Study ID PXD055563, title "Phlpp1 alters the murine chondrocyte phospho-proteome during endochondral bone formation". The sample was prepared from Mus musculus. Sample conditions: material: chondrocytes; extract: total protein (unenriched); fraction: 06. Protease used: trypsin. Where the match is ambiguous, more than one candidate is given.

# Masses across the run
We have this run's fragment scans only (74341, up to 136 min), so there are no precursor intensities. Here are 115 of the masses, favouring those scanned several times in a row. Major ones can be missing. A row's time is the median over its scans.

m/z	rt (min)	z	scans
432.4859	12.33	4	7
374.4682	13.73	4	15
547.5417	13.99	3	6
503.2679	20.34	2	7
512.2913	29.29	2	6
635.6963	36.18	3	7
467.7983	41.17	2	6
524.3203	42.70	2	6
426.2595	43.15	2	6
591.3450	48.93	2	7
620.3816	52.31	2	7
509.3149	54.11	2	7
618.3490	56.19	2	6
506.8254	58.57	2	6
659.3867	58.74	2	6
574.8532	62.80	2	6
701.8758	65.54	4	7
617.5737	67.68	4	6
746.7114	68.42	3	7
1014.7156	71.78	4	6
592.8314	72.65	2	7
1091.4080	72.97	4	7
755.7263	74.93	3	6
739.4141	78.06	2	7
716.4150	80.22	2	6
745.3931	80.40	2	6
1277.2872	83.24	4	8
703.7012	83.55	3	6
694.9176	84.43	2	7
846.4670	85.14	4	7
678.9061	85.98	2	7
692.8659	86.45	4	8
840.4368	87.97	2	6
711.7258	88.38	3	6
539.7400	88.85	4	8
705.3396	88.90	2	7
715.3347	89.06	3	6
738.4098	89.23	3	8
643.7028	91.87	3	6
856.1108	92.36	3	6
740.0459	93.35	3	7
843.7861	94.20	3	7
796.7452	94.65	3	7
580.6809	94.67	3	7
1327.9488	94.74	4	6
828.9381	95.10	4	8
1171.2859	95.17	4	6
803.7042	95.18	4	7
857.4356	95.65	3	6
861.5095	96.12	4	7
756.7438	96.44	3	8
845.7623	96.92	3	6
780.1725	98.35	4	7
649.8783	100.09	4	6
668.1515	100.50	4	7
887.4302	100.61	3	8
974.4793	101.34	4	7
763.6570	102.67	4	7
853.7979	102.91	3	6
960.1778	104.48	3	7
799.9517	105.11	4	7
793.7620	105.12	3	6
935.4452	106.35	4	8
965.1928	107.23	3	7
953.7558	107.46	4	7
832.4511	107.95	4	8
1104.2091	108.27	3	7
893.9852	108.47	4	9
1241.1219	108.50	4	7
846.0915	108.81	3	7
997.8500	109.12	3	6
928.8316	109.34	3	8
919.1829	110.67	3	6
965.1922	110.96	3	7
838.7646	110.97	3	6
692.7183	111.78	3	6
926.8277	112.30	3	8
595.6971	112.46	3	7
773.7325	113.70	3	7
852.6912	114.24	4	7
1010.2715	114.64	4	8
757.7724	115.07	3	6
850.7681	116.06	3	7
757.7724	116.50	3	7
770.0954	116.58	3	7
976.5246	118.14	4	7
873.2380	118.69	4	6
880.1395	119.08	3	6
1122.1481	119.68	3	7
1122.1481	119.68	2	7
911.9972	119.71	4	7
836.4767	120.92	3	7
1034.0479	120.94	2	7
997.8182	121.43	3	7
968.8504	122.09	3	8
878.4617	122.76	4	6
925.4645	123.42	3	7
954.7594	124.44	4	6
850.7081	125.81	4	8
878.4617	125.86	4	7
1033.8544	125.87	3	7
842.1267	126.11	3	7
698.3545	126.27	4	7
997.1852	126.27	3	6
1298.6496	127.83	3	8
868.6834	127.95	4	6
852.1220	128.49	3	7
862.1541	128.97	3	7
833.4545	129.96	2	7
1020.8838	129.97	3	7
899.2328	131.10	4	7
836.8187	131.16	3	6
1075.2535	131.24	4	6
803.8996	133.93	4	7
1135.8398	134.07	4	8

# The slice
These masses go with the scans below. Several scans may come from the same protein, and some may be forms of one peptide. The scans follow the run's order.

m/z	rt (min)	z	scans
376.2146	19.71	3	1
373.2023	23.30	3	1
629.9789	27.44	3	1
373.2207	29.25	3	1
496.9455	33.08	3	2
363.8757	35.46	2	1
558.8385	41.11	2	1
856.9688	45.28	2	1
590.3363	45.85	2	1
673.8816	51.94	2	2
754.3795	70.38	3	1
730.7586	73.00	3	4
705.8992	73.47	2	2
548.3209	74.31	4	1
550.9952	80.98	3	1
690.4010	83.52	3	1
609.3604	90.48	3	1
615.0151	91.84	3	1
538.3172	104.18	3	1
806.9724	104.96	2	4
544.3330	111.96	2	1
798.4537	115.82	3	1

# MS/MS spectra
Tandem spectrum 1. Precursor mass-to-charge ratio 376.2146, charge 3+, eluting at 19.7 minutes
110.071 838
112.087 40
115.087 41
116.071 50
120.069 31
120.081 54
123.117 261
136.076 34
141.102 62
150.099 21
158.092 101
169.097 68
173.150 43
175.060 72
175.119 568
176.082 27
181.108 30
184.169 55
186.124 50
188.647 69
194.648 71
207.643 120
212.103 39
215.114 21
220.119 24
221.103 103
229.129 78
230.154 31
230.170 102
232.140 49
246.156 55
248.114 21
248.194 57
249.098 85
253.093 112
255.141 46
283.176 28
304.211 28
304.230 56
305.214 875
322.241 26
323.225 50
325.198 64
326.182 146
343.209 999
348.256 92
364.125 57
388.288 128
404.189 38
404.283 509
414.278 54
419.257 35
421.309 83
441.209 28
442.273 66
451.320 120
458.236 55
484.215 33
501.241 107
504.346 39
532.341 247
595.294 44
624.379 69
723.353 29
Best match: (tmtpro)-VQHDPAR
Est. probability: 99%
From: Alpha-mannosidase 2x (Man2a2, Q8BRK9)
Marked peaks:
110.071 838 imm. H
112.087 40 imm. R-NH3
115.087 41 n/a
116.071 50 n/a
120.069 31 n/a
120.081 54 n/a
123.117 261 n/a
136.076 34 n/a
141.102 62 int(PA-CO)
150.099 21 n/a
158.092 101 y1-NH3
169.097 68 int(PA)
173.150 43 n/a
175.060 72 n/a
175.119 568 y1
176.082 27 n/a
181.108 30 n/a
184.169 55 n/a
186.124 50 n/a
188.647 69 n/a
194.648 71 n/a
207.643 120 n/a
212.103 39 n/a
215.114 21 n/a
220.119 24 n/a
221.103 103 n/a
229.129 78 y2-NH3
230.154 31 n/a
230.170 102 n/a
232.140 49 n/a
246.156 55 y2
248.114 21 n/a
248.194 57 n/a
249.098 85 n/a
253.093 112 int(HD)
255.141 46 n/a
283.176 28 n/a
304.211 28 n/a
304.230 56 n/a
305.214 875 cleaved tag
322.241 26 n/a
323.225 50 n/a
325.198 64 y3-H2O
326.182 146 y3-NH3
343.209 999 y3
348.256 92 n/a
364.125 57 n/a
388.288 128 n/a
404.189 38 n/a
404.283 509 b1
414.278 54 n/a
419.257 35 n/a
421.309 83 n/a
441.209 28 y4-NH3
442.273 66 n/a
451.320 120 n/a
458.236 55 y4
484.215 33 n/a
501.241 107 n/a
504.346 39 a2
532.341 247 b2
595.294 44 y5
624.379 69 n/a
723.353 29 y6

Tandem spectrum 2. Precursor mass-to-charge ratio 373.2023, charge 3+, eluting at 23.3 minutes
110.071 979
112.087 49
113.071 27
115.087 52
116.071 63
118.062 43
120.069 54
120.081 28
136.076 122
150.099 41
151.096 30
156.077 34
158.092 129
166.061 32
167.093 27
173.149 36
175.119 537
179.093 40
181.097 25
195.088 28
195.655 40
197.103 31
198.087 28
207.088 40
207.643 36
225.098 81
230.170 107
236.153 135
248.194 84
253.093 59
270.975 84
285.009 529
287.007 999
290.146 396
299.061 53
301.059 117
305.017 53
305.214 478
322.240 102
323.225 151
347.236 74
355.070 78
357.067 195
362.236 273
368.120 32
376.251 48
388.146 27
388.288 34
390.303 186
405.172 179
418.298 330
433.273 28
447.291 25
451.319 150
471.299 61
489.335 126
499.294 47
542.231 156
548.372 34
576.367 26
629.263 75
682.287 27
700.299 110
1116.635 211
Best match: (tmtpro)-IASHDDR
Est. probability: 99%
From: NEDD4-binding protein 1 (N4bp1, Q6A037)
Marked peaks:
110.071 979 imm. H
112.087 49 imm. R-NH3
113.071 27 n/a
115.087 52 n/a
116.071 63 n/a
118.062 43 n/a
120.069 54 n/a
120.081 28 n/a
136.076 122 n/a
150.099 41 n/a
151.096 30 n/a
156.077 34 n/a
158.092 129 y1-NH3
166.061 32 n/a
167.093 27 n/a
173.149 36 n/a
175.119 537 y1
179.093 40 n/a
181.097 25 n/a
195.088 28 n/a
195.655 40 n/a
197.103 31 n/a
198.087 28 n/a
207.088 40 n/a
207.643 36 n/a
225.098 81 n/a
230.170 107 n/a
236.153 135 n/a
248.194 84 n/a
253.093 59 n/a
270.975 84 n/a
285.009 529 n/a
287.007 999 n/a
290.146 396 y2
299.061 53 n/a
301.059 117 n/a
305.017 53 n/a
305.214 478 cleaved tag
322.240 102 n/a
323.225 151 n/a
347.236 74 n/a
355.070 78 n/a
357.067 195 n/a
362.236 273 n/a
368.120 32 int(HDD)
376.251 48 n/a
388.146 27 y3-NH3
388.288 34 n/a
390.303 186 a1
405.172 179 y3
418.298 330 b1
433.273 28 n/a
447.291 25 n/a
451.319 150 n/a
471.299 61 n/a
489.335 126 b2
499.294 47 n/a
542.231 156 y4
548.372 34 a3
576.367 26 b3
629.263 75 y5
682.287 27 y6-H2O
700.299 110 y6
1116.635 211 n/a

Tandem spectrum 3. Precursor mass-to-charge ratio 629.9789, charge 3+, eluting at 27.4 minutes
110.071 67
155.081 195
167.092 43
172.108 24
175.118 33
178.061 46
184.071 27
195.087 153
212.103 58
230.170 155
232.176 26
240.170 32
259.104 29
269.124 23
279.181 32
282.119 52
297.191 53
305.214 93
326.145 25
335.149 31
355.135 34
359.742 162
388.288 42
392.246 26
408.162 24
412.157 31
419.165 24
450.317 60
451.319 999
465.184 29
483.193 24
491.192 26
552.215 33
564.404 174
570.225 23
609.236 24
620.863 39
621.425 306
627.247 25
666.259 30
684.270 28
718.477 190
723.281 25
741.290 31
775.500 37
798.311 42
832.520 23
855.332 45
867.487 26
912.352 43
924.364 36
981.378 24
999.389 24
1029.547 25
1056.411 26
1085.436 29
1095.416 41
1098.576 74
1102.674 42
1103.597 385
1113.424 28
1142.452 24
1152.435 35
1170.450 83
Best match: GHSGGSSGGGGGGSGGGPGIK(tmtpro)
Est. probability: 99%
From: Fibronectin type III domain-containing protein 3B (Fndc3b, Q6NWW9)
Marked peaks:
110.071 67 imm. H
155.081 195 int(GP)
167.092 43 a2
172.108 24 n/a
175.118 33 n/a
178.061 46 n/a
184.071 27 n/a
195.087 153 b2
212.103 58 int(GGP)
230.170 155 n/a
232.176 26 n/a
240.170 32 n/a
259.104 29 int(SGGG)
269.124 23 int(GGGP)
279.181 32 n/a
282.119 52 b3
297.191 53 n/a
305.214 93 cleaved tag
326.145 25 n/a
335.149 31 n/a
355.135 34 n/a
359.742 162 y4++
388.288 42 n/a
392.246 26 n/a
408.162 24 n/a
412.157 31 n/a
419.165 24 b12-H2O++
450.317 60 n/a
451.319 999 y1
465.184 29 b6-H2O
483.193 24 b6
491.192 26 b14-H2O++
552.215 33 b7-H2O
564.404 174 y2
570.225 23 b7
609.236 24 b8-H2O
620.863 39 n/a
621.425 306 y3
627.247 25 b8
666.259 30 b9-H2O
684.270 28 b9
718.477 190 y4
723.281 25 b10-H2O
741.290 31 b10
775.500 37 y5
798.311 42 b11
832.520 23 y6
855.332 45 b12
867.487 26 n/a
912.352 43 b13
924.364 36 n/a
981.378 24 b14-H2O
999.389 24 b14
1029.547 25 n/a
1056.411 26 b15
1085.436 29 a16
1095.416 41 b16-H2O
1098.576 74 n/a
1102.674 42 n/a
1103.597 385 n/a
1113.424 28 b16
1142.452 24 a17
1152.435 35 b17-H2O
1170.450 83 b17

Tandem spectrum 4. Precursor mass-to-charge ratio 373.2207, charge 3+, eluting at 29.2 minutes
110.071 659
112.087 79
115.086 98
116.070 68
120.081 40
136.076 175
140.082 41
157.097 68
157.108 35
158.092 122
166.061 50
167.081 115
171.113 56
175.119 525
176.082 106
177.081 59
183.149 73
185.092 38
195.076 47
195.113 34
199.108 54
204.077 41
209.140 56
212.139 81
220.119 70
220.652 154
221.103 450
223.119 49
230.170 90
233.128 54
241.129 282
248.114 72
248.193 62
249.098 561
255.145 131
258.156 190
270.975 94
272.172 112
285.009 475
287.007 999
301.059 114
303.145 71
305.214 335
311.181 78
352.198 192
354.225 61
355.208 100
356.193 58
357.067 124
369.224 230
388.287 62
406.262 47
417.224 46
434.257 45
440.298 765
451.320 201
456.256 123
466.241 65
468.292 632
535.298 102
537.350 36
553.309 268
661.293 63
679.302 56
Best match: TRPLPPSPPR
Est. probability: 99%
From: Fibronectin type III domain-containing protein 3B (Fndc3b, Q6NWW9)
Marked peaks:
110.071 659 n/a
112.087 79 imm. R-NH3
115.086 98 n/a
116.070 68 n/a
120.081 40 n/a
136.076 175 n/a
140.082 41 n/a
157.097 68 n/a
157.108 35 y1-H2O
158.092 122 y1-NH3
166.061 50 n/a
167.081 115 n/a
171.113 56 n/a
175.119 525 y1
176.082 106 n/a
177.081 59 n/a
183.149 73 n/a
185.092 38 n/a
195.076 47 n/a
195.113 34 n/a
199.108 54 n/a
204.077 41 n/a
209.140 56 n/a
212.139 81 n/a
220.119 70 y4-NH3++
220.652 154 n/a
221.103 450 n/a
223.119 49 n/a
230.170 90 n/a
233.128 54 n/a
241.129 282 b2-NH3
248.114 72 n/a
248.193 62 n/a
249.098 561 n/a
255.145 131 y2-NH3
258.156 190 b2
270.975 94 n/a
272.172 112 y2
285.009 475 n/a
287.007 999 n/a
301.059 114 n/a
303.145 71 n/a
305.214 335 n/a
311.181 78 n/a
352.198 192 y3-NH3
354.225 61 n/a
355.208 100 b3
356.193 58 n/a
357.067 124 n/a
369.224 230 y3
388.287 62 n/a
406.262 47 n/a
417.224 46 n/a
434.257 45 n/a
440.298 765 a4
451.320 201 n/a
456.256 123 y4
466.241 65 n/a
468.292 632 b4
535.298 102 y5-H2O
537.350 36 n/a
553.309 268 y5
661.293 63 n/a
679.302 56 n/a

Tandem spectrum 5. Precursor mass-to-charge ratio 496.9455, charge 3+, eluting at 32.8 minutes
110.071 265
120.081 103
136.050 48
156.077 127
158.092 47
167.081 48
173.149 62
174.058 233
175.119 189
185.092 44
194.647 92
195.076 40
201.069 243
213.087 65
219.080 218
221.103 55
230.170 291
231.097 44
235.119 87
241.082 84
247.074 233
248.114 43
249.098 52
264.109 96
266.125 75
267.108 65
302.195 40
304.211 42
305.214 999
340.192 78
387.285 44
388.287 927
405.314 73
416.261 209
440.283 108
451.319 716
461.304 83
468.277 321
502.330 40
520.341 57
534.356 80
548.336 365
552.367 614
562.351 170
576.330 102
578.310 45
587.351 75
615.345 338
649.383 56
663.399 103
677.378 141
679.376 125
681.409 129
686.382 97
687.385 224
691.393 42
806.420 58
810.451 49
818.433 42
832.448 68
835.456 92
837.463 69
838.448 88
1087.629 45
Best match: MDK(tmtpro)EETK(tmtpro)
Est. probability: 98%
From: Calumenin (Calu, O35887)
Marked peaks:
110.071 265 n/a
120.081 103 n/a
136.050 48 n/a
156.077 127 n/a
158.092 47 n/a
167.081 48 n/a
173.149 62 n/a
174.058 233 n/a
175.119 189 n/a
185.092 44 n/a
194.647 92 n/a
195.076 40 n/a
201.069 243 n/a
213.087 65 n/a
219.080 218 a2
221.103 55 n/a
230.170 291 n/a
231.097 44 n/a
235.119 87 n/a
241.082 84 n/a
247.074 233 b2
248.114 43 n/a
249.098 52 n/a
264.109 96 n/a
266.125 75 n/a
267.108 65 n/a
302.195 40 n/a
304.211 42 n/a
305.214 999 cleaved tag
340.192 78 b3++
387.285 44 n/a
388.287 927 n/a
405.314 73 n/a
416.261 209 n/a
440.283 108 n/a
451.319 716 y1
461.304 83 n/a
468.277 321 n/a
502.330 40 n/a
520.341 57 n/a
534.356 80 y2-H2O
548.336 365 n/a
552.367 614 y2
562.351 170 n/a
576.330 102 n/a
578.310 45 n/a
587.351 75 n/a
615.345 338 n/a
649.383 56 n/a
663.399 103 y3-H2O
677.378 141 int(DK(tmtpro)E)
679.376 125 b3
681.409 129 y3
686.382 97 n/a
687.385 224 n/a
691.393 42 int(K(tmtpro)EE)
806.420 58 int(DK(tmtpro)EE)
810.451 49 y4
818.433 42 n/a
832.448 68 n/a
835.456 92 n/a
837.463 69 n/a
838.448 88 n/a
1087.629 45 n/a

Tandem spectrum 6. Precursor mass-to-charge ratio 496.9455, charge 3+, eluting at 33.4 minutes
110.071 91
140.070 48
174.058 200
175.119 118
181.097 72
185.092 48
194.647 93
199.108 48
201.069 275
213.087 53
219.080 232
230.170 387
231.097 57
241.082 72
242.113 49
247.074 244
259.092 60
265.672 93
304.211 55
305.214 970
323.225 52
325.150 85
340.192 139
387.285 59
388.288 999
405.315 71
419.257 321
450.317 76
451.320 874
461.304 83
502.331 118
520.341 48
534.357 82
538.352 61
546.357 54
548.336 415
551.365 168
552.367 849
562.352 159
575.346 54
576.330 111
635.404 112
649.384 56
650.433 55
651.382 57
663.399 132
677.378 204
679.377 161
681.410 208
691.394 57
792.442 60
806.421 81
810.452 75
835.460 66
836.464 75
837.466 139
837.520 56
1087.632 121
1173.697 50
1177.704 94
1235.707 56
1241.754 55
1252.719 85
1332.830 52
The same precursor as scan 5. Recurring here: that scan's b2, b3, b3++, y1, y2, y3 and y4.
Best match: MDK(tmtpro)EETK(tmtpro)
Est. probability: 98%
From: Calumenin (Calu, O35887)
Marked peaks:
110.071 91 n/a
140.070 48 n/a
174.058 200 n/a
175.119 118 n/a
181.097 72 n/a
185.092 48 n/a
194.647 93 n/a
199.108 48 n/a
201.069 275 n/a
213.087 53 n/a
219.080 232 a2
230.170 387 n/a
231.097 57 n/a
241.082 72 n/a
242.113 49 n/a
247.074 244 b2
259.092 60 n/a
265.672 93 n/a
304.211 55 n/a
305.214 970 cleaved tag
323.225 52 n/a
325.150 85 n/a
340.192 139 b3++
387.285 59 n/a
388.288 999 n/a
405.315 71 n/a
419.257 321 n/a
450.317 76 n/a
451.320 874 y1
461.304 83 n/a
502.331 118 n/a
520.341 48 n/a
534.357 82 y2-H2O
538.352 61 n/a
546.357 54 n/a
548.336 415 n/a
551.365 168 n/a
552.367 849 y2
562.352 159 n/a
575.346 54 n/a
576.330 111 n/a
635.404 112 n/a
649.384 56 n/a
650.433 55 n/a
651.382 57 a3
663.399 132 y3-H2O
677.378 204 int(DK(tmtpro)E)
679.377 161 b3
681.410 208 y3
691.394 57 int(K(tmtpro)EE)
792.442 60 y4-H2O
806.421 81 int(DK(tmtpro)EE)
810.452 75 y4
835.460 66 n/a
836.464 75 n/a
837.466 139 n/a
837.520 56 n/a
1087.632 121 n/a
1173.697 50 n/a
1177.704 94 n/a
1235.707 56 n/a
1241.754 55 n/a
1252.719 85 n/a
1332.830 52 n/a

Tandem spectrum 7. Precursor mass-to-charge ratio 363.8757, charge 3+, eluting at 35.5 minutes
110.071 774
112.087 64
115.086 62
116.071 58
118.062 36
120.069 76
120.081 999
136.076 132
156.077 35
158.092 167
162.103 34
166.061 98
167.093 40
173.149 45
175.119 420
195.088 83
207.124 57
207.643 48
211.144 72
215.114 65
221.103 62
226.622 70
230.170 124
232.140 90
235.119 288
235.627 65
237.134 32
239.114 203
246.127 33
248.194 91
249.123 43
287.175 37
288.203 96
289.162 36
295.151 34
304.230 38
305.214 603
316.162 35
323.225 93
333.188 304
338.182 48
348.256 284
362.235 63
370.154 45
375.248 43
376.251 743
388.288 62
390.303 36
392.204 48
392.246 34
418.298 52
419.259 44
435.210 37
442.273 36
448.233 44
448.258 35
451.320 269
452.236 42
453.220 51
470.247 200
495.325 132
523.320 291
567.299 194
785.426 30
Best match: (tmtpro)-AFPHTGR
Est. probability: 99%
From: Disks large-associated protein 5 (Dlgap5, Q8K4R9)
Marked peaks:
110.071 774 imm. H
112.087 64 imm. R-NH3
115.086 62 n/a
116.071 58 n/a
118.062 36 n/a
120.069 76 n/a
120.081 999 imm. F
136.076 132 n/a
156.077 35 n/a
158.092 167 y1-NH3
162.103 34 n/a
166.061 98 n/a
167.093 40 n/a
173.149 45 n/a
175.119 420 y1
195.088 83 n/a
207.124 57 int(PH-CO)
207.643 48 n/a
211.144 72 n/a
215.114 65 y2-NH3
221.103 62 int(HT-H2O)
226.622 70 y4-H2O++
230.170 124 n/a
232.140 90 y2
235.119 288 int(PH)
235.627 65 y4++
237.134 32 n/a
239.114 203 int(HT)
246.127 33 n/a
248.194 91 n/a
249.123 43 n/a
287.175 37 n/a
288.203 96 n/a
289.162 36 n/a
295.151 34 n/a
304.230 38 n/a
305.214 603 cleaved tag
316.162 35 y3-NH3
323.225 93 n/a
333.188 304 y3
338.182 48 n/a
348.256 284 a1
362.235 63 n/a
370.154 45 n/a
375.248 43 n/a
376.251 743 b1
388.288 62 n/a
390.303 36 n/a
392.204 48 n/a
392.246 34 n/a
418.298 52 n/a
419.259 44 n/a
435.210 37 n/a
442.273 36 n/a
448.233 44 n/a
448.258 35 n/a
451.320 269 n/a
452.236 42 y4-H2O
453.220 51 y4-NH3
470.247 200 y4
495.325 132 a2
523.320 291 b2
567.299 194 y5
785.426 30 n/a

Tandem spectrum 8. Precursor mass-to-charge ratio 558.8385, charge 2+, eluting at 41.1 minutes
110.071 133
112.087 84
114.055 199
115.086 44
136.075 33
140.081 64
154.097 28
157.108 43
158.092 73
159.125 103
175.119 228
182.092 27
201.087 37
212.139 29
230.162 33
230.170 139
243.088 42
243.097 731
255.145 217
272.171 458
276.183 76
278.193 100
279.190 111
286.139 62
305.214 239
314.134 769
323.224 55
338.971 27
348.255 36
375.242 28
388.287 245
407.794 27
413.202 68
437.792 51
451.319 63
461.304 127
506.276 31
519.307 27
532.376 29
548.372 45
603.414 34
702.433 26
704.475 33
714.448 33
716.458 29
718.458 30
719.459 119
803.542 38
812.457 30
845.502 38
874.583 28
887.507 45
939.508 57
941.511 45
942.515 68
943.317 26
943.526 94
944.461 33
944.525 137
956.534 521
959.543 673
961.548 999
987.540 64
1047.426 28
Best match: (ac)-AEAVK(tmtpro)PR
Est. probability: 99%
From: Ectopic P granules protein 5 homolog (Epg5, Q80TA9)
Marked peaks:
110.071 133 n/a
112.087 84 imm. R-NH3
114.055 199 b1
115.086 44 n/a
136.075 33 n/a
140.081 64 n/a
154.097 28 n/a
157.108 43 y1-H2O
158.092 73 y1-NH3
159.125 103 n/a
175.119 228 y1
182.092 27 n/a
201.087 37 n/a
212.139 29 n/a
230.162 33 n/a
230.170 139 n/a
243.088 42 n/a
243.097 731 b2
255.145 217 y2-NH3
272.171 458 y2
276.183 76 n/a
278.193 100 n/a
279.190 111 n/a
286.139 62 a3
305.214 239 cleaved tag
314.134 769 b3
323.224 55 n/a
338.971 27 n/a
348.255 36 n/a
375.242 28 n/a
388.287 245 n/a
407.794 27 n/a
413.202 68 b4
437.792 51 y5++
451.319 63 n/a
461.304 127 n/a
506.276 31 n/a
519.307 27 n/a
532.376 29 n/a
548.372 45 n/a
603.414 34 int(AVK(tmtpro))
702.433 26 n/a
704.475 33 y3
714.448 33 n/a
716.458 29 n/a
718.458 30 n/a
719.459 119 n/a
803.542 38 y4
812.457 30 n/a
845.502 38 b5
874.583 28 y5
887.507 45 n/a
939.508 57 n/a
941.511 45 n/a
942.515 68 n/a
943.317 26 n/a
943.526 94 n/a
944.461 33 n/a
944.525 137 n/a
956.534 521 n/a
959.543 673 n/a
961.548 999 n/a
987.540 64 n/a
1047.426 28 n/a

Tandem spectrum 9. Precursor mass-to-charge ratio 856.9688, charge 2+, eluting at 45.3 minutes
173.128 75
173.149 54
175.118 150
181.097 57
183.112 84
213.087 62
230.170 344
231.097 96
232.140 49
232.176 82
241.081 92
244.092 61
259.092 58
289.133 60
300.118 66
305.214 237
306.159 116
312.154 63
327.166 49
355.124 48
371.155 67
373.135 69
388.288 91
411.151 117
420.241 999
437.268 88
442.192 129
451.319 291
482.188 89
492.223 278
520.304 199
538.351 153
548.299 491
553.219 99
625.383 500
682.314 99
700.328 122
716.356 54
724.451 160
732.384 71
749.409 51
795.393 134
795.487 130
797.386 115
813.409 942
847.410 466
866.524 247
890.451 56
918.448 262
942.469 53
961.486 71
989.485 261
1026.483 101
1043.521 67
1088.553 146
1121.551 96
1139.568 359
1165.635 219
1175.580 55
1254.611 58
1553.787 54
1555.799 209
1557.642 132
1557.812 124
Best match: (tmtpro)-DQPSDAAVSSK(tmtpro)
Est. probability: 99%
From: Mitogen-activated protein kinase 9 (Mapk9, Q9WTU6)
Marked peaks:
173.128 75 n/a
173.149 54 n/a
175.118 150 n/a
181.097 57 n/a
183.112 84 n/a
213.087 62 n/a
230.170 344 n/a
231.097 96 n/a
232.140 49 n/a
232.176 82 n/a
241.081 92 n/a
244.092 61 n/a
259.092 58 n/a
289.133 60 n/a
300.118 66 int(PSD)
305.214 237 cleaved tag
306.159 116 n/a
312.154 63 n/a
327.166 49 n/a
355.124 48 n/a
371.155 67 int(PSDA)
373.135 69 n/a
388.288 91 n/a
411.151 117 n/a
420.241 999 b1
437.268 88 n/a
442.192 129 int(PSDAA)
451.319 291 y1
482.188 89 n/a
492.223 278 n/a
520.304 199 a2
538.351 153 y2
548.299 491 b2
553.219 99 n/a
625.383 500 y3
682.314 99 n/a
700.328 122 n/a
716.356 54 n/a
724.451 160 y4
732.384 71 b4
749.409 51 n/a
795.393 134 n/a
795.487 130 y5
797.386 115 n/a
813.409 942 n/a
847.410 466 b5
866.524 247 y6
890.451 56 a6
918.448 262 b6
942.469 53 n/a
961.486 71 a7
989.485 261 b7
1026.483 101 n/a
1043.521 67 n/a
1088.553 146 b8
1121.551 96 n/a
1139.568 359 n/a
1165.635 219 y9
1175.580 55 b9
1254.611 58 n/a
1553.787 54 n/a
1555.799 209 n/a
1557.642 132 n/a
1557.812 124 n/a

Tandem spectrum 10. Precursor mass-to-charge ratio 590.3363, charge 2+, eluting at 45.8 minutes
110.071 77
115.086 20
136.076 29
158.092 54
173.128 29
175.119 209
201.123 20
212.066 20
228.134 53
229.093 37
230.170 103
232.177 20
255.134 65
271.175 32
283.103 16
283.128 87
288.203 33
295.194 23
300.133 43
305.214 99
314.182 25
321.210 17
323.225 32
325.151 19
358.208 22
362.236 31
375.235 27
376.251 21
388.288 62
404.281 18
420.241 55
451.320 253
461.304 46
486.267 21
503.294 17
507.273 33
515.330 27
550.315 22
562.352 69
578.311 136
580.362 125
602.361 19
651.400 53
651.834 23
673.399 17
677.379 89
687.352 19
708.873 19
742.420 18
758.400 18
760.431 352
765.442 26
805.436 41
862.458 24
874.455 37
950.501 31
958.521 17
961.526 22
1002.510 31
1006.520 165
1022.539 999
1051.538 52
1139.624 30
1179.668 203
Best match: (tmtpro)-DSAVQSLR
Est. probability: 99%
From: GPI inositol-deacylase (Pgap1, Q3UUQ7)
Marked peaks:
110.071 77 n/a
115.086 20 n/a
136.076 29 n/a
158.092 54 y1-NH3
173.128 29 n/a
175.119 209 y1
201.123 20 n/a
212.066 20 n/a
228.134 53 n/a
229.093 37 n/a
230.170 103 n/a
232.177 20 n/a
255.134 65 n/a
271.175 32 y2-NH3
283.103 16 n/a
283.128 87 n/a
288.203 33 y2
295.194 23 n/a
300.133 43 n/a
305.214 99 cleaved tag
314.182 25 n/a
321.210 17 n/a
323.225 32 n/a
325.151 19 n/a
358.208 22 y3-NH3
362.236 31 n/a
375.235 27 y3
376.251 21 n/a
388.288 62 n/a
404.281 18 n/a
420.241 55 b1
451.320 253 n/a
461.304 46 n/a
486.267 21 y4-NH3
503.294 17 y4
507.273 33 b2
515.330 27 n/a
550.315 22 a3
562.352 69 n/a
578.311 136 b3
580.362 125 n/a
602.361 19 y5
651.400 53 n/a
651.834 23 n/a
673.399 17 y6
677.379 89 b4
687.352 19 n/a
708.873 19 n/a
742.420 18 y7-H2O
758.400 18 n/a
760.431 352 y7
765.442 26 n/a
805.436 41 b5
862.458 24 n/a
874.455 37 b6-H2O
950.501 31 n/a
958.521 17 n/a
961.526 22 n/a
1002.510 31 n/a
1006.520 165 n/a
1022.539 999 n/a
1051.538 52 n/a
1139.624 30 n/a
1179.668 203 prec

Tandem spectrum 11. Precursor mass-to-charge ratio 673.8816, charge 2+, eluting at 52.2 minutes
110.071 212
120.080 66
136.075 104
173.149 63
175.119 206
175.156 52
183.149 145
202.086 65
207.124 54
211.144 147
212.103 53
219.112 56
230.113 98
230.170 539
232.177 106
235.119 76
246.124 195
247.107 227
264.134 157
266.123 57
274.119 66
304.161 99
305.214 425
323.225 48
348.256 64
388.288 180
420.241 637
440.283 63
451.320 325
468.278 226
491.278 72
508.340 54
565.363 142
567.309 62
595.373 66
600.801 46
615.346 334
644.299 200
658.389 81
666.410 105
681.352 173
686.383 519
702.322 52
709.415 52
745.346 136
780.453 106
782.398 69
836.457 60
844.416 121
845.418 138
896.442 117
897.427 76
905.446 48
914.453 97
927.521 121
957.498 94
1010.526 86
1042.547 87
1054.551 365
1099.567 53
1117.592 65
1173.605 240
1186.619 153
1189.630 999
Best match: (tmtpro)-DAFNSGK(tmtpro)
Est. probability: 99%
From: Aldehyde dehydrogenase, dimeric NADP-preferring (Aldh3a1, P47739)
Marked peaks:
110.071 212 n/a
120.080 66 imm. F
136.075 104 n/a
173.149 63 n/a
175.119 206 n/a
175.156 52 n/a
183.149 145 n/a
202.086 65 n/a
207.124 54 n/a
211.144 147 n/a
212.103 53 n/a
219.112 56 n/a
230.113 98 n/a
230.170 539 n/a
232.177 106 n/a
235.119 76 n/a
246.124 195 n/a
247.107 227 n/a
264.134 157 n/a
266.123 57 n/a
274.119 66 n/a
304.161 99 n/a
305.214 425 cleaved tag
323.225 48 n/a
348.256 64 n/a
388.288 180 n/a
420.241 637 b1
440.283 63 n/a
451.320 325 y1
468.278 226 n/a
491.278 72 b2
508.340 54 y2
565.363 142 n/a
567.309 62 n/a
595.373 66 y3
600.801 46 n/a
615.346 334 n/a
644.299 200 n/a
658.389 81 n/a
666.410 105 n/a
681.352 173 n/a
686.383 519 n/a
702.322 52 n/a
709.415 52 y4
745.346 136 n/a
780.453 106 n/a
782.398 69 n/a
836.457 60 n/a
844.416 121 n/a
845.418 138 n/a
896.442 117 b6
897.427 76 n/a
905.446 48 n/a
914.453 97 n/a
927.521 121 y6
957.498 94 n/a
1010.526 86 n/a
1042.547 87 n/a
1054.551 365 n/a
1099.567 53 n/a
1117.592 65 n/a
1173.605 240 n/a
1186.619 153 n/a
1189.630 999 n/a

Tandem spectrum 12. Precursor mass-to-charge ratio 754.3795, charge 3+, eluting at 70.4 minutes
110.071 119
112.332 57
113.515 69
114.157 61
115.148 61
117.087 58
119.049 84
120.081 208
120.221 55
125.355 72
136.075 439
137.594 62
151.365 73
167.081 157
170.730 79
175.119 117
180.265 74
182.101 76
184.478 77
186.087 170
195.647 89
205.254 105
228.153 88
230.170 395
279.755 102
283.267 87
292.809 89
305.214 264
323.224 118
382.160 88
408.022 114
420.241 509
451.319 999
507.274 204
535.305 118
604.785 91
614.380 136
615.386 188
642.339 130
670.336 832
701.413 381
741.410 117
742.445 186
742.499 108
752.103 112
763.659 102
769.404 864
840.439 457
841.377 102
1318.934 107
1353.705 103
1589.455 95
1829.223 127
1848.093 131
Best match: (tmtpro)-N(deam)SYVAGQYDDAASYK(tmtpro)
Est. probability: 99%
From: Glucose-6-phosphate 1-dehydrogenase X (G6pdx, Q00612)
Marked peaks:
110.071 119 n/a
112.332 57 n/a
113.515 69 n/a
114.157 61 n/a
115.148 61 n/a
117.087 58 n/a
119.049 84 n/a
120.081 208 n/a
120.221 55 n/a
125.355 72 n/a
136.075 439 imm. Y
137.594 62 n/a
151.365 73 n/a
167.081 157 n/a
170.730 79 n/a
175.119 117 n/a
180.265 74 n/a
182.101 76 n/a
184.478 77 n/a
186.087 170 int(GQ)
195.647 89 n/a
205.254 105 n/a
228.153 88 n/a
230.170 395 n/a
279.755 102 n/a
283.267 87 n/a
292.809 89 n/a
305.214 264 cleaved tag
323.224 118 n/a
382.160 88 n/a
408.022 114 n/a
420.241 509 b1
451.319 999 y1
507.274 204 b2
535.305 118 n/a
604.785 91 n/a
614.380 136 y2
615.386 188 n/a
642.339 130 a3
670.336 832 b3
701.413 381 y3
741.410 117 a4
742.445 186 n/a
742.499 108 n/a
752.103 112 n/a
763.659 102 n/a
769.404 864 b4
840.439 457 b5
841.377 102 n/a
1318.934 107 n/a
1353.705 103 n/a
1589.455 95 n/a
1829.223 127 n/a
1848.093 131 n/a

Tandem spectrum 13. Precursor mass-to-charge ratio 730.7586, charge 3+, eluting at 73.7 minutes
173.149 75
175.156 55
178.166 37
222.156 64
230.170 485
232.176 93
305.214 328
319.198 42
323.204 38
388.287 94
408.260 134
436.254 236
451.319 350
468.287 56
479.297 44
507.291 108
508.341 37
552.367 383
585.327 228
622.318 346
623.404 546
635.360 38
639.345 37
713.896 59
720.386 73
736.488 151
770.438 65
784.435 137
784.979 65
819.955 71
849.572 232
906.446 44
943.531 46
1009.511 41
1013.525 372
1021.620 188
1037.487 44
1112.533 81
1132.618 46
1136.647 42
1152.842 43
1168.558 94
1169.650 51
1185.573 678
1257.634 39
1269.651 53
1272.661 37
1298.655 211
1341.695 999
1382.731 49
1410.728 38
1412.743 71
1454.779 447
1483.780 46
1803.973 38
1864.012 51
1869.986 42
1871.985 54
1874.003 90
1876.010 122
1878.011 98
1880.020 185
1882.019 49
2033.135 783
Best match: (tmtpro)-MADK(tmtpro)DGDLIATK(tmtpro)
Est. probability: 99%
From: Calumenin (Calu, O35887)
Marked peaks:
173.149 75 n/a
175.156 55 n/a
178.166 37 n/a
222.156 64 n/a
230.170 485 n/a
232.176 93 n/a
305.214 328 cleaved tag
319.198 42 n/a
323.204 38 n/a
388.287 94 n/a
408.260 134 a1
436.254 236 b1
451.319 350 y1
468.287 56 n/a
479.297 44 a2
507.291 108 b2
508.341 37 n/a
552.367 383 y2
585.327 228 b5++
622.318 346 b3
623.404 546 y3
635.360 38 n/a
639.345 37 n/a
713.896 59 n/a
720.386 73 int(DK(tmtpro)DG)
736.488 151 y4
770.438 65 n/a
784.435 137 b9++
784.979 65 y9++
819.955 71 b10++
849.572 232 y5
906.446 44 n/a
943.531 46 n/a
1009.511 41 n/a
1013.525 372 n/a
1021.620 188 y7
1037.487 44 n/a
1112.533 81 n/a
1132.618 46 n/a
1136.647 42 y8
1152.842 43 n/a
1168.558 94 n/a
1169.650 51 b5
1185.573 678 n/a
1257.634 39 n/a
1269.651 53 n/a
1272.661 37 n/a
1298.655 211 n/a
1341.695 999 b7
1382.731 49 n/a
1410.728 38 n/a
1412.743 71 n/a
1454.779 447 b8
1483.780 46 n/a
1803.973 38 n/a
1864.012 51 n/a
1869.986 42 n/a
1871.985 54 n/a
1874.003 90 n/a
1876.010 122 n/a
1878.011 98 n/a
1880.020 185 n/a
1882.019 49 n/a
2033.135 783 n/a

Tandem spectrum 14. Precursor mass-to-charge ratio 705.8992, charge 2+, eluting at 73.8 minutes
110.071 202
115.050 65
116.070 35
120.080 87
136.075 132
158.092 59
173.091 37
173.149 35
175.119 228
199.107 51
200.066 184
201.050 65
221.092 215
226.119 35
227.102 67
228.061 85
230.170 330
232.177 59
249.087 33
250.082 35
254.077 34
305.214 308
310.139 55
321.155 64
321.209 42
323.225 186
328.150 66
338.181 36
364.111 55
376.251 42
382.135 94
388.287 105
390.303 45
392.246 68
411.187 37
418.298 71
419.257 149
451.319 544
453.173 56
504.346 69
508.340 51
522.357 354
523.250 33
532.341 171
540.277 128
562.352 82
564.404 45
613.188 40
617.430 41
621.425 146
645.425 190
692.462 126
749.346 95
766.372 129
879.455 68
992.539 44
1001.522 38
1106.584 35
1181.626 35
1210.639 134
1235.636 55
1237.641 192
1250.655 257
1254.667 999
Best match: (tmtpro)-NLLPETTYR
Est. probability: 99%
From: Fibronectin type III domain-containing protein 3B (Fndc3b, Q6NWW9)
Marked peaks:
110.071 202 n/a
115.050 65 n/a
116.070 35 n/a
120.080 87 n/a
136.075 132 imm. Y
158.092 59 y1-NH3
173.091 37 n/a
173.149 35 n/a
175.119 228 y1
199.107 51 n/a
200.066 184 n/a
201.050 65 n/a
221.092 215 n/a
226.119 35 n/a
227.102 67 n/a
228.061 85 n/a
230.170 330 n/a
232.177 59 n/a
249.087 33 n/a
250.082 35 n/a
254.077 34 n/a
305.214 308 cleaved tag
310.139 55 int(PET-H2O)
321.155 64 y2-NH3
321.209 42 n/a
323.225 186 n/a
328.150 66 int(PET)
338.181 36 y2
364.111 55 n/a
376.251 42 n/a
382.135 94 n/a
388.287 105 n/a
390.303 45 n/a
392.246 68 n/a
411.187 37 n/a
418.298 71 n/a
419.257 149 b1
451.319 544 n/a
453.173 56 n/a
504.346 69 a2
508.340 51 n/a
522.357 354 n/a
523.250 33 y4-NH3
532.341 171 b2
540.277 128 y4
562.352 82 n/a
564.404 45 n/a
613.188 40 n/a
617.430 41 a3
621.425 146 n/a
645.425 190 b3
692.462 126 n/a
749.346 95 y6-NH3
766.372 129 y6
879.455 68 y7
992.539 44 y8
1001.522 38 n/a
1106.584 35 n/a
1181.626 35 n/a
1210.639 134 n/a
1235.636 55 n/a
1237.641 192 n/a
1250.655 257 n/a
1254.667 999 n/a

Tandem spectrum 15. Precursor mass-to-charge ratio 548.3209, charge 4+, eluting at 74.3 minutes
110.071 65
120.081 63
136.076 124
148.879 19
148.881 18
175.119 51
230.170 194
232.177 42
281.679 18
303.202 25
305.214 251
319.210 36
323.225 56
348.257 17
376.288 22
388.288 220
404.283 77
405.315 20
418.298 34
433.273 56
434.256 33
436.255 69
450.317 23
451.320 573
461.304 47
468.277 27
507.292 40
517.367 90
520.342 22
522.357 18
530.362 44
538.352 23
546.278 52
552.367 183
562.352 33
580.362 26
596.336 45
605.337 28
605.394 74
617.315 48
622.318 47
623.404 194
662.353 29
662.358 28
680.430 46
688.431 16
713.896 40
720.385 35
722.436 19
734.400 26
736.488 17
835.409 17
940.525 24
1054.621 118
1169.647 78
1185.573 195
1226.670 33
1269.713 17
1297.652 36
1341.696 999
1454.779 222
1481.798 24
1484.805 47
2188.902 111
The same neutral mass as scan 13, at another charge. Recurring here: scan 13's b3, b5, b7, b8, y1, y2, y3 and y4.
Best match: (tmtpro)-MADK(tmtpro)DGDLIATK(tmtpro)
Est. probability: 99%
From: Calumenin (Calu, O35887)
Marked peaks:
110.071 65 n/a
120.081 63 n/a
136.076 124 n/a
148.879 19 n/a
148.881 18 n/a
175.119 51 n/a
230.170 194 n/a
232.177 42 n/a
281.679 18 n/a
303.202 25 y3-H2O++
305.214 251 cleaved tag
319.210 36 n/a
323.225 56 n/a
348.257 17 n/a
376.288 22 n/a
388.288 220 n/a
404.283 77 n/a
405.315 20 n/a
418.298 34 n/a
433.273 56 n/a
434.256 33 n/a
436.255 69 b1
450.317 23 n/a
451.320 573 y1
461.304 47 n/a
468.277 27 n/a
507.292 40 b2
517.367 90 n/a
520.342 22 n/a
522.357 18 n/a
530.362 44 n/a
538.352 23 n/a
546.278 52 n/a
552.367 183 y2
562.352 33 n/a
580.362 26 n/a
596.336 45 n/a
605.337 28 n/a
605.394 74 y3-H2O
617.315 48 n/a
622.318 47 b3
623.404 194 y3
662.353 29 b7-H2O++
662.358 28 n/a
680.430 46 n/a
688.431 16 n/a
713.896 40 n/a
720.385 35 int(DK(tmtpro)DG)
722.436 19 n/a
734.400 26 int(ADK(tmtpro)D)
736.488 17 y4
835.409 17 n/a
940.525 24 n/a
1054.621 118 b4
1169.647 78 b5
1185.573 195 n/a
1226.670 33 b6
1269.713 17 n/a
1297.652 36 n/a
1341.696 999 b7
1454.779 222 b8
1481.798 24 n/a
1484.805 47 n/a
2188.902 111 n/a

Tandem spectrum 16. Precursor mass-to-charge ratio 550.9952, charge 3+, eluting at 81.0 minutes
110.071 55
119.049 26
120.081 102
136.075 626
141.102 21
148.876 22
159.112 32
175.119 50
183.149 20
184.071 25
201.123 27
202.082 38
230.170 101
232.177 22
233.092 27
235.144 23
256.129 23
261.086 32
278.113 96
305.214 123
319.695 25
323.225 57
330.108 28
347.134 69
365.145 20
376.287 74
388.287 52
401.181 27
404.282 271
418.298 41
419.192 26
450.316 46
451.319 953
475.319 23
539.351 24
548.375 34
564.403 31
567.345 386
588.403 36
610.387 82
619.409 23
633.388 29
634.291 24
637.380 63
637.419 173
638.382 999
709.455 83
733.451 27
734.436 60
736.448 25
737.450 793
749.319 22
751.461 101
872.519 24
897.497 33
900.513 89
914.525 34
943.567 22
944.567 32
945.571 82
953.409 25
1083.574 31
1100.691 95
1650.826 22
Best match: (tmtpro)-VYAVYNSVK(tmtpro)
Est. probability: 99%
From: Fibronectin type III domain-containing protein 3B (Fndc3b, Q6NWW9)
Marked peaks:
110.071 55 n/a
119.049 26 n/a
120.081 102 n/a
136.075 626 imm. Y
141.102 21 n/a
148.876 22 n/a
159.112 32 n/a
175.119 50 n/a
183.149 20 n/a
184.071 25 int(NS-H2O)
201.123 27 n/a
202.082 38 int(NS)
230.170 101 n/a
232.177 22 n/a
233.092 27 n/a
235.144 23 n/a
256.129 23 n/a
261.086 32 n/a
278.113 96 int(YN)
305.214 123 cleaved tag
319.695 25 n/a
323.225 57 n/a
330.108 28 n/a
347.134 69 int(YNS-H2O)
365.145 20 int(YNS)
376.287 74 a1
388.287 52 n/a
401.181 27 n/a
404.282 271 b1
418.298 41 n/a
419.192 26 n/a
450.316 46 n/a
451.319 953 y1
475.319 23 n/a
539.351 24 a2
548.375 34 n/a
564.403 31 n/a
567.345 386 b2
588.403 36 n/a
610.387 82 a3
619.409 23 y3-H2O
633.388 29 n/a
634.291 24 n/a
637.380 63 n/a
637.419 173 y3
638.382 999 b3
709.455 83 a4
733.451 27 y4-H2O
734.436 60 y4-NH3
736.448 25 n/a
737.450 793 b4
749.319 22 n/a
751.461 101 y4
872.519 24 a5
897.497 33 y5-NH3
900.513 89 b5
914.525 34 y5
943.567 22 n/a
944.567 32 n/a
945.571 82 n/a
953.409 25 n/a
1083.574 31 b7-H2O
1100.691 95 n/a
1650.826 22 n/a

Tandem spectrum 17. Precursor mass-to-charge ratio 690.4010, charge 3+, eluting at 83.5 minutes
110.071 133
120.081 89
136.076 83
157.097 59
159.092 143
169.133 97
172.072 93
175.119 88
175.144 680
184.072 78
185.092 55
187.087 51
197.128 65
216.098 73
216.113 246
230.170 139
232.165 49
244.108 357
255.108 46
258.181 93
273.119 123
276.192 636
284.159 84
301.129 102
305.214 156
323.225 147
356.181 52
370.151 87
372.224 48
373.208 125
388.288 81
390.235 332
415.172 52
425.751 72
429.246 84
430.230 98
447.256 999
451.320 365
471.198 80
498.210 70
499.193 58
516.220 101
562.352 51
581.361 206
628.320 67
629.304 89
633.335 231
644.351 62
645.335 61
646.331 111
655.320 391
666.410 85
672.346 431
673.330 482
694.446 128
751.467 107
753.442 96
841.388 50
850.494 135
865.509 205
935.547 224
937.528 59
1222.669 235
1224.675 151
Best match: (tmtpro)-YLLGNAPVSPSSQK(tmtpro)
Est. probability: 99%
From: Telomeric repeat-binding factor 2-interacting protein 1 (Terf2ip, Q91VL8)
Marked peaks:
110.071 133 n/a
120.081 89 n/a
136.076 83 imm. Y
157.097 59 n/a
159.092 143 n/a
169.133 97 n/a
172.072 93 n/a
175.119 88 n/a
175.144 680 n/a
184.072 78 n/a
185.092 55 n/a
187.087 51 n/a
197.128 65 n/a
216.098 73 n/a
216.113 246 n/a
230.170 139 n/a
232.165 49 n/a
244.108 357 n/a
255.108 46 n/a
258.181 93 n/a
273.119 123 n/a
276.192 636 n/a
284.159 84 n/a
301.129 102 n/a
305.214 156 cleaved tag
323.225 147 n/a
356.181 52 n/a
370.151 87 n/a
372.224 48 n/a
373.208 125 n/a
388.288 81 n/a
390.235 332 n/a
415.172 52 n/a
425.751 72 y5++
429.246 84 n/a
430.230 98 n/a
447.256 999 n/a
451.320 365 y1
471.198 80 n/a
498.210 70 n/a
499.193 58 n/a
516.220 101 n/a
562.352 51 y2-NH3
581.361 206 b2
628.320 67 n/a
629.304 89 n/a
633.335 231 n/a
644.351 62 n/a
645.335 61 n/a
646.331 111 n/a
655.320 391 n/a
666.410 85 y3
672.346 431 n/a
673.330 482 n/a
694.446 128 b3
751.467 107 b4
753.442 96 y4
841.388 50 n/a
850.494 135 y5
865.509 205 b5
935.547 224 n/a
937.528 59 y6
1222.669 235 n/a
1224.675 151 n/a

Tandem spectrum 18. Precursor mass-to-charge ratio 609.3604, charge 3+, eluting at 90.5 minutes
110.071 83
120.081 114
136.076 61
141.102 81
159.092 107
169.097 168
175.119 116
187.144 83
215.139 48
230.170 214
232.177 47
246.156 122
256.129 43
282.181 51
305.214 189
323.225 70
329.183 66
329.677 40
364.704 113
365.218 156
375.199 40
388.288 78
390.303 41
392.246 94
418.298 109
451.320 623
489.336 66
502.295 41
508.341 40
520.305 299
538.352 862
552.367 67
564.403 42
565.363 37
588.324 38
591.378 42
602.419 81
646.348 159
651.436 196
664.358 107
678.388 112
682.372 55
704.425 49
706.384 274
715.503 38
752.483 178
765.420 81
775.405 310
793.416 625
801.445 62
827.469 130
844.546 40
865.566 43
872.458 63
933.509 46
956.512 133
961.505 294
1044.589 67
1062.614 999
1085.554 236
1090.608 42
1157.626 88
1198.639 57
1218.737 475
Best match: (tmtpro)-SQWSPALTISK(tmtpro)
Est. probability: 99%
From: Ubiquitin-conjugating enzyme E2 D2 (Ube2d2, P62838) (or a close relative)
Marked peaks:
110.071 83 n/a
120.081 114 n/a
136.076 61 n/a
141.102 81 int(PA-CO)
159.092 107 imm. W
169.097 168 int(PA)
175.119 116 n/a
187.144 83 int(LT-CO)
215.139 48 int(LT)
230.170 214 n/a
232.177 47 n/a
246.156 122 n/a
256.129 43 int(SPA)
282.181 51 int(PAL)
305.214 189 cleaved tag
323.225 70 n/a
329.183 66 n/a
329.677 40 n/a
364.704 113 n/a
365.218 156 n/a
375.199 40 n/a
388.288 78 n/a
390.303 41 n/a
392.246 94 b1
418.298 109 n/a
451.320 623 y1
489.336 66 n/a
502.295 41 b2-H2O
508.341 40 n/a
520.305 299 b2
538.352 862 y2
552.367 67 n/a
564.403 42 n/a
565.363 37 n/a
588.324 38 n/a
591.378 42 n/a
602.419 81 n/a
646.348 159 n/a
651.436 196 y3
664.358 107 n/a
678.388 112 a3
682.372 55 n/a
704.425 49 n/a
706.384 274 b3
715.503 38 n/a
752.483 178 y4
765.420 81 a4
775.405 310 b4-H2O
793.416 625 b4
801.445 62 n/a
827.469 130 n/a
844.546 40 n/a
865.566 43 y5
872.458 63 b5-H2O
933.509 46 a6
956.512 133 n/a
961.505 294 b6
1044.589 67 n/a
1062.614 999 n/a
1085.554 236 n/a
1090.608 42 n/a
1157.626 88 b8-H2O
1198.639 57 n/a
1218.737 475 n/a
Likely co-fragmented peptide: (tmtpro)-LALLEEAR, 2+, precursor 609.87. Ions: y1 175.119, y2 246.156, y3 375.199, b2 489.336, b3 602.419, b4 715.503, y7 801.445, b5 844.546

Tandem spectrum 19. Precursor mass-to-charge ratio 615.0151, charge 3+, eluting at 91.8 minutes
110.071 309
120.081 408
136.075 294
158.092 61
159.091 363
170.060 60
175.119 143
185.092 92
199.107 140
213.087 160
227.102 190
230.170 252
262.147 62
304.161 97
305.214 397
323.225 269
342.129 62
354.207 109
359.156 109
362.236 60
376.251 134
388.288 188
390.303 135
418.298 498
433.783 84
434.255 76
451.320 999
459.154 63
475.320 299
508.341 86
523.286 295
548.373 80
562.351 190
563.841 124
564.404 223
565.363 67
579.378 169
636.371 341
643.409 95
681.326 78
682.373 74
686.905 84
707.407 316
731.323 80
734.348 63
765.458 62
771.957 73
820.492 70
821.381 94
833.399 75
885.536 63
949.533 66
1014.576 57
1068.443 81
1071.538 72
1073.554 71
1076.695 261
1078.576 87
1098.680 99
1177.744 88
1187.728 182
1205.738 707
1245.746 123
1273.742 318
Best match: (tmtpro)-AM(ox)LAIEEWQK(tmtpro)
Est. probability: 99%
From: EH domain-binding protein 1-like protein 1 (Ehbp1l1, Q99MS7)
Marked peaks:
110.071 309 n/a
120.081 408 n/a
136.075 294 n/a
158.092 61 n/a
159.091 363 imm. W
170.060 60 n/a
175.119 143 n/a
185.092 92 n/a
199.107 140 n/a
213.087 160 n/a
227.102 190 n/a
230.170 252 n/a
262.147 62 n/a
304.161 97 n/a
305.214 397 cleaved tag
323.225 269 n/a
342.129 62 n/a
354.207 109 n/a
359.156 109 n/a
362.236 60 n/a
376.251 134 b1
388.288 188 n/a
390.303 135 n/a
418.298 498 n/a
433.783 84 n/a
434.255 76 n/a
451.320 999 y1
459.154 63 n/a
475.320 299 n/a
508.341 86 n/a
523.286 295 b2
548.373 80 n/a
562.351 190 y2-NH3
563.841 124 n/a
564.404 223 n/a
565.363 67 n/a
579.378 169 y2
636.371 341 b3
643.409 95 b4-CH4SO
681.326 78 n/a
682.373 74 n/a
686.905 84 n/a
707.407 316 b4
731.323 80 n/a
734.348 63 n/a
765.458 62 y3
771.957 73 n/a
820.492 70 b5
821.381 94 n/a
833.399 75 n/a
885.536 63 b6-CH4SO
949.533 66 b6
1014.576 57 b7-CH4SO
1068.443 81 n/a
1071.538 72 n/a
1073.554 71 n/a
1076.695 261 n/a
1078.576 87 b7
1098.680 99 n/a
1177.744 88 n/a
1187.728 182 n/a
1205.738 707 n/a
1245.746 123 n/a
1273.742 318 n/a

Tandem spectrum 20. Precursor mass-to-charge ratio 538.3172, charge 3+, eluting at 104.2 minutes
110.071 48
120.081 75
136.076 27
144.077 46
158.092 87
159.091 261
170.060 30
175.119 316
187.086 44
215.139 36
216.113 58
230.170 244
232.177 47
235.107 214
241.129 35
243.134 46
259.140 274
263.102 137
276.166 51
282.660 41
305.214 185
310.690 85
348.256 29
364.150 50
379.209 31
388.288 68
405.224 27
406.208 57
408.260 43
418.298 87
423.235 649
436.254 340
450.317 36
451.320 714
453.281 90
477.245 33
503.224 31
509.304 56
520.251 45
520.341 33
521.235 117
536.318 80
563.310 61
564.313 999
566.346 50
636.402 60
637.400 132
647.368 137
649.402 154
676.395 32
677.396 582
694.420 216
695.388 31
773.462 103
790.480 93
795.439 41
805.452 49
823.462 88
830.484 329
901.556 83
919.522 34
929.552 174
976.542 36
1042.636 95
Best match: (tmtpro)-MQILEGWK(tmtpro)
Est. probability: 99%
From: NAD(P)H dehydrogenase [quinone] 1 (Nqo1, Q64669)
Marked peaks:
110.071 48 n/a
120.081 75 n/a
136.076 27 n/a
144.077 46 n/a
158.092 87 n/a
159.091 261 imm. W
170.060 30 n/a
175.119 316 n/a
187.086 44 n/a
215.139 36 int(LE-CO)
216.113 58 n/a
230.170 244 n/a
232.177 47 n/a
235.107 214 n/a
241.129 35 n/a
243.134 46 int(LE)
259.140 274 n/a
263.102 137 n/a
276.166 51 n/a
282.660 41 n/a
305.214 185 cleaved tag
310.690 85 y2-NH3++
348.256 29 n/a
364.150 50 n/a
379.209 31 n/a
388.288 68 n/a
405.224 27 n/a
406.208 57 n/a
408.260 43 a1
418.298 87 n/a
423.235 649 n/a
436.254 340 b1
450.317 36 n/a
451.320 714 y1
453.281 90 n/a
477.245 33 n/a
503.224 31 n/a
509.304 56 n/a
520.251 45 n/a
520.341 33 n/a
521.235 117 n/a
536.318 80 a2
563.310 61 n/a
564.313 999 b2
566.346 50 n/a
636.402 60 n/a
637.400 132 y2
647.368 137 n/a
649.402 154 a3
676.395 32 n/a
677.396 582 b3
694.420 216 y3
695.388 31 n/a
773.462 103 n/a
790.480 93 b4
795.439 41 n/a
805.452 49 y4-H2O
823.462 88 y4
830.484 329 n/a
901.556 83 n/a
919.522 34 b5
929.552 174 n/a
976.542 36 b6
1042.636 95 n/a

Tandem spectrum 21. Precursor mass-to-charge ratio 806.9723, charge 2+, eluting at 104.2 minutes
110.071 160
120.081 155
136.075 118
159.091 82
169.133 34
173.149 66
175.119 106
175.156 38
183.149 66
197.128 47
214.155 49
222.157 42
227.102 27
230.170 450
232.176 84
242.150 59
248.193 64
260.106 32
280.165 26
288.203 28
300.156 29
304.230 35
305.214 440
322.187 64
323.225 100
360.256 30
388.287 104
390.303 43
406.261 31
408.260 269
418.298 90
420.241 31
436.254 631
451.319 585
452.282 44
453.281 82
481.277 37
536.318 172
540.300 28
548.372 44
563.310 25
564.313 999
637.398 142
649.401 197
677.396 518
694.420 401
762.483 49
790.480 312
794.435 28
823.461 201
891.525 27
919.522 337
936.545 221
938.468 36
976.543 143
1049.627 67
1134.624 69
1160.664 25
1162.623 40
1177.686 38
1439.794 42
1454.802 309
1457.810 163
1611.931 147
The same neutral mass as scan 20, in a different charge state and at about the same time. Recurring here: scan 20's b3, b4, b5, b6, y1, y2, y3 and y4.
Best match: (tmtpro)-MQILEGWK(tmtpro)
Est. probability: 99%
From: NAD(P)H dehydrogenase [quinone] 1 (Nqo1, Q64669)
Marked peaks:
110.071 160 n/a
120.081 155 n/a
136.075 118 n/a
159.091 82 imm. W
169.133 34 n/a
173.149 66 n/a
175.119 106 n/a
175.156 38 n/a
183.149 66 n/a
197.128 47 n/a
214.155 49 int(QI-CO)
222.157 42 n/a
227.102 27 n/a
230.170 450 n/a
232.176 84 n/a
242.150 59 int(QI)
248.193 64 n/a
260.106 32 n/a
280.165 26 n/a
288.203 28 n/a
300.156 29 int(LEG)
304.230 35 n/a
305.214 440 cleaved tag
322.187 64 n/a
323.225 100 n/a
360.256 30 n/a
388.287 104 n/a
390.303 43 n/a
406.261 31 n/a
408.260 269 a1
418.298 90 n/a
420.241 31 n/a
436.254 631 b1
451.319 585 y1
452.282 44 n/a
453.281 82 n/a
481.277 37 n/a
536.318 172 a2
540.300 28 n/a
548.372 44 n/a
563.310 25 n/a
564.313 999 b2
637.398 142 y2
649.401 197 a3
677.396 518 b3
694.420 401 y3
762.483 49 a4
790.480 312 b4
794.435 28 n/a
823.461 201 y4
891.525 27 a5
919.522 337 b5
936.545 221 y5
938.468 36 n/a
976.543 143 b6
1049.627 67 y6
1134.624 69 a7
1160.664 25 y7-NH3
1162.623 40 b7
1177.686 38 y7
1439.794 42 n/a
1454.802 309 n/a
1457.810 163 n/a
1611.931 147 n/a

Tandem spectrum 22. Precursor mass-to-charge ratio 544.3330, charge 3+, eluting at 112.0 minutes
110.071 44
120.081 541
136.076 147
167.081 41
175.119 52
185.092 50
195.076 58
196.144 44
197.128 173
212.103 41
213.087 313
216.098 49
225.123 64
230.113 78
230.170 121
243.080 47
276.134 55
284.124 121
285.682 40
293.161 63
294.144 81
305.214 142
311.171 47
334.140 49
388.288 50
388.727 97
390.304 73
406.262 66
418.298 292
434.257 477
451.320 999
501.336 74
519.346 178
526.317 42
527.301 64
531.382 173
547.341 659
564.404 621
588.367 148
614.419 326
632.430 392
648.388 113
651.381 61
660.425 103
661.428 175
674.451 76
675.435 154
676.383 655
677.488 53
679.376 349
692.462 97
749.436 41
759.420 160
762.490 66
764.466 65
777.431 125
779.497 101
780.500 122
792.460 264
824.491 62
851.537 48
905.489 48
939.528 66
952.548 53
Best match: (tmtpro)-LTC(cam)LFQIK(tmtpro)
Est. probability: 99%
From: Ubiquitin-protein ligase E3C (Ube3c, Q80U95)
Marked peaks:
110.071 44 n/a
120.081 541 imm. F
136.076 147 n/a
167.081 41 n/a
175.119 52 n/a
185.092 50 n/a
195.076 58 n/a
196.144 44 n/a
197.128 173 n/a
212.103 41 n/a
213.087 313 n/a
216.098 49 n/a
225.123 64 n/a
230.113 78 n/a
230.170 121 n/a
243.080 47 n/a
276.134 55 n/a
284.124 121 n/a
285.682 40 n/a
293.161 63 n/a
294.144 81 n/a
305.214 142 cleaved tag
311.171 47 n/a
334.140 49 n/a
388.288 50 n/a
388.727 97 n/a
390.304 73 a1
406.262 66 n/a
418.298 292 b1
434.257 477 n/a
451.320 999 y1
501.336 74 b2-H2O
519.346 178 b2
526.317 42 n/a
527.301 64 n/a
531.382 173 n/a
547.341 659 n/a
564.404 621 y2
588.367 148 n/a
614.419 326 n/a
632.430 392 n/a
648.388 113 n/a
651.381 61 a3
660.425 103 n/a
661.428 175 n/a
674.451 76 y3-H2O
675.435 154 y3-NH3
676.383 655 n/a
677.488 53 n/a
679.376 349 b3
692.462 97 y3
749.436 41 n/a
759.420 160 n/a
762.490 66 n/a
764.466 65 a4
777.431 125 n/a
779.497 101 n/a
780.500 122 n/a
792.460 264 b4
824.491 62 n/a
851.537 48 n/a
905.489 48 n/a
939.528 66 b5
952.548 53 n/a

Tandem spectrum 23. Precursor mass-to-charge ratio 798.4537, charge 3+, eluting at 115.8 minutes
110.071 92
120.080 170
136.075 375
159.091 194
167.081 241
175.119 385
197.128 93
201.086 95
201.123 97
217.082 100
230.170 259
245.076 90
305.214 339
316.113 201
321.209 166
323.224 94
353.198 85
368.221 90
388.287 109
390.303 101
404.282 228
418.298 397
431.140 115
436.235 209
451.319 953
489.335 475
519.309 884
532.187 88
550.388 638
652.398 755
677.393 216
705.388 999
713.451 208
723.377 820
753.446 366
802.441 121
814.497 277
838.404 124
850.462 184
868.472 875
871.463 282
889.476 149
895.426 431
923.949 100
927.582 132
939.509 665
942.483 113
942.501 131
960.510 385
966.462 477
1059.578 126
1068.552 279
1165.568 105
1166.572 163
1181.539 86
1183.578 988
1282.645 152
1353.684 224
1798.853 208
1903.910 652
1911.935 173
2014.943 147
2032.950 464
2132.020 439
Best match: (tmtpro)-IAYTDAEDVAILTYVK(tmtpro)
Est. probability: 99%
From: Telomeric repeat-binding factor 2-interacting protein 1 (Terf2ip, Q91VL8)
Marked peaks:
110.071 92 n/a
120.080 170 n/a
136.075 375 imm. Y
159.091 194 n/a
167.081 241 n/a
175.119 385 n/a
197.128 93 n/a
201.086 95 int(AE)
201.123 97 n/a
217.082 100 int(TD)
230.170 259 n/a
245.076 90 int(ED)
305.214 339 cleaved tag
316.113 201 int(DAE)
321.209 166 n/a
323.224 94 n/a
353.198 85 n/a
368.221 90 n/a
388.287 109 n/a
390.303 101 a1
404.282 228 n/a
418.298 397 b1
431.140 115 int(DAED)
436.235 209 n/a
451.319 953 y1
489.335 475 b2
519.309 884 n/a
532.187 88 n/a
550.388 638 y2
652.398 755 b3
677.393 216 n/a
705.388 999 n/a
713.451 208 y3
723.377 820 n/a
753.446 366 b4
802.441 121 n/a
814.497 277 y4
838.404 124 n/a
850.462 184 b5-H2O
868.472 875 b5
871.463 282 n/a
889.476 149 n/a
895.426 431 n/a
923.949 100 n/a
927.582 132 y5
939.509 665 b6
942.483 113 n/a
942.501 131 n/a
960.510 385 n/a
966.462 477 n/a
1059.578 126 n/a
1068.552 279 b7
1165.568 105 b8-H2O
1166.572 163 n/a
1181.539 86 n/a
1183.578 988 b8
1282.645 152 b9
1353.684 224 b10
1798.853 208 n/a
1903.910 652 n/a
1911.935 173 n/a
2014.943 147 n/a
2032.950 464 n/a
2132.020 439 n/a

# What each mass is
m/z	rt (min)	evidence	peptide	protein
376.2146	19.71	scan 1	(tmtpro)-VQHDPAR	Man2a2
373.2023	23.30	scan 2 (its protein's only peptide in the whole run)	(tmtpro)-IASHDDR	N4bp1 (rests on one peptide)
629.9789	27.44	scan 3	GHSGGSSGGGGGGSGGGPGIK(tmtpro)	Fndc3b
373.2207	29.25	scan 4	TRPLPPSPPR	Fndc3b
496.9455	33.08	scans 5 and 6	MDK(tmtpro)EETK(tmtpro)	Calu
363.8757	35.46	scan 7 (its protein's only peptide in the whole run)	(tmtpro)-AFPHTGR	Dlgap5 (rests on one peptide)
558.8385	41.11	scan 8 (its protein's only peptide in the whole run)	(ac)-AEAVK(tmtpro)PR	Epg5 (rests on one peptide)
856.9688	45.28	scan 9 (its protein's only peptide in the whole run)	(tmtpro)-DQPSDAAVSSK(tmtpro)	Mapk9 (rests on one peptide)
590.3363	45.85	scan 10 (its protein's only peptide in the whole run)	(tmtpro)-DSAVQSLR	Pgap1 (rests on one peptide)
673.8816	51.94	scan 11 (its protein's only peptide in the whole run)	(tmtpro)-DAFNSGK(tmtpro)	Aldh3a1 (rests on one peptide)
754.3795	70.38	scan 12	(tmtpro)-N(deam)SYVAGQYDDAASYK(tmtpro)	G6pdx
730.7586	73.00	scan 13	(tmtpro)-MADK(tmtpro)DGDLIATK(tmtpro)	Calu
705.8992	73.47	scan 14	(tmtpro)-NLLPETTYR	Fndc3b
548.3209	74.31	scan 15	(tmtpro)-MADK(tmtpro)DGDLIATK(tmtpro)	Calu
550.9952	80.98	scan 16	(tmtpro)-VYAVYNSVK(tmtpro)	Fndc3b
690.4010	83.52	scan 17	(tmtpro)-YLLGNAPVSPSSQK(tmtpro)	Terf2ip
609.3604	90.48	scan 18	(tmtpro)-SQWSPALTISK(tmtpro)	Ube2d2 (or a close relative)
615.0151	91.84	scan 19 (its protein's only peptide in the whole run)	(tmtpro)-AM(ox)LAIEEWQK(tmtpro)	Ehbp1l1 (rests on one peptide)
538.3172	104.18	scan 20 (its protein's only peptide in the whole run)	(tmtpro)-MQILEGWK(tmtpro)	Nqo1 (rests on one peptide)
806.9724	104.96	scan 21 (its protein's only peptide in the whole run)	(tmtpro)-MQILEGWK(tmtpro)	Nqo1 (rests on one peptide)
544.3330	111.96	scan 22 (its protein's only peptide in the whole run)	(tmtpro)-LTC(cam)LFQIK(tmtpro)	Ube3c (rests on one peptide)
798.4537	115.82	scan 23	(tmtpro)-IAYTDAEDVAILTYVK(tmtpro)	Terf2ip

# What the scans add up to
- Scans 3, 4, 14 and 16: 4 peptides of Fibronectin type III domain-containing protein 3B (Fndc3b, Q6NWW9). These scans cover residues 228-248, 358-366, 927-935 and 957-966 of its 1207 residues.
- Scans 5, 6, 13 and 15: 2 peptides of Calumenin (Calu, O35887). These scans cover residues 162-173 and 249-255 of its 315 residues.
- Scans 17 and 23: 2 peptides of Telomeric repeat-binding factor 2-interacting protein 1 (Terf2ip, Q91VL8). These scans cover residues 131-146 and 192-205 of its 393 residues.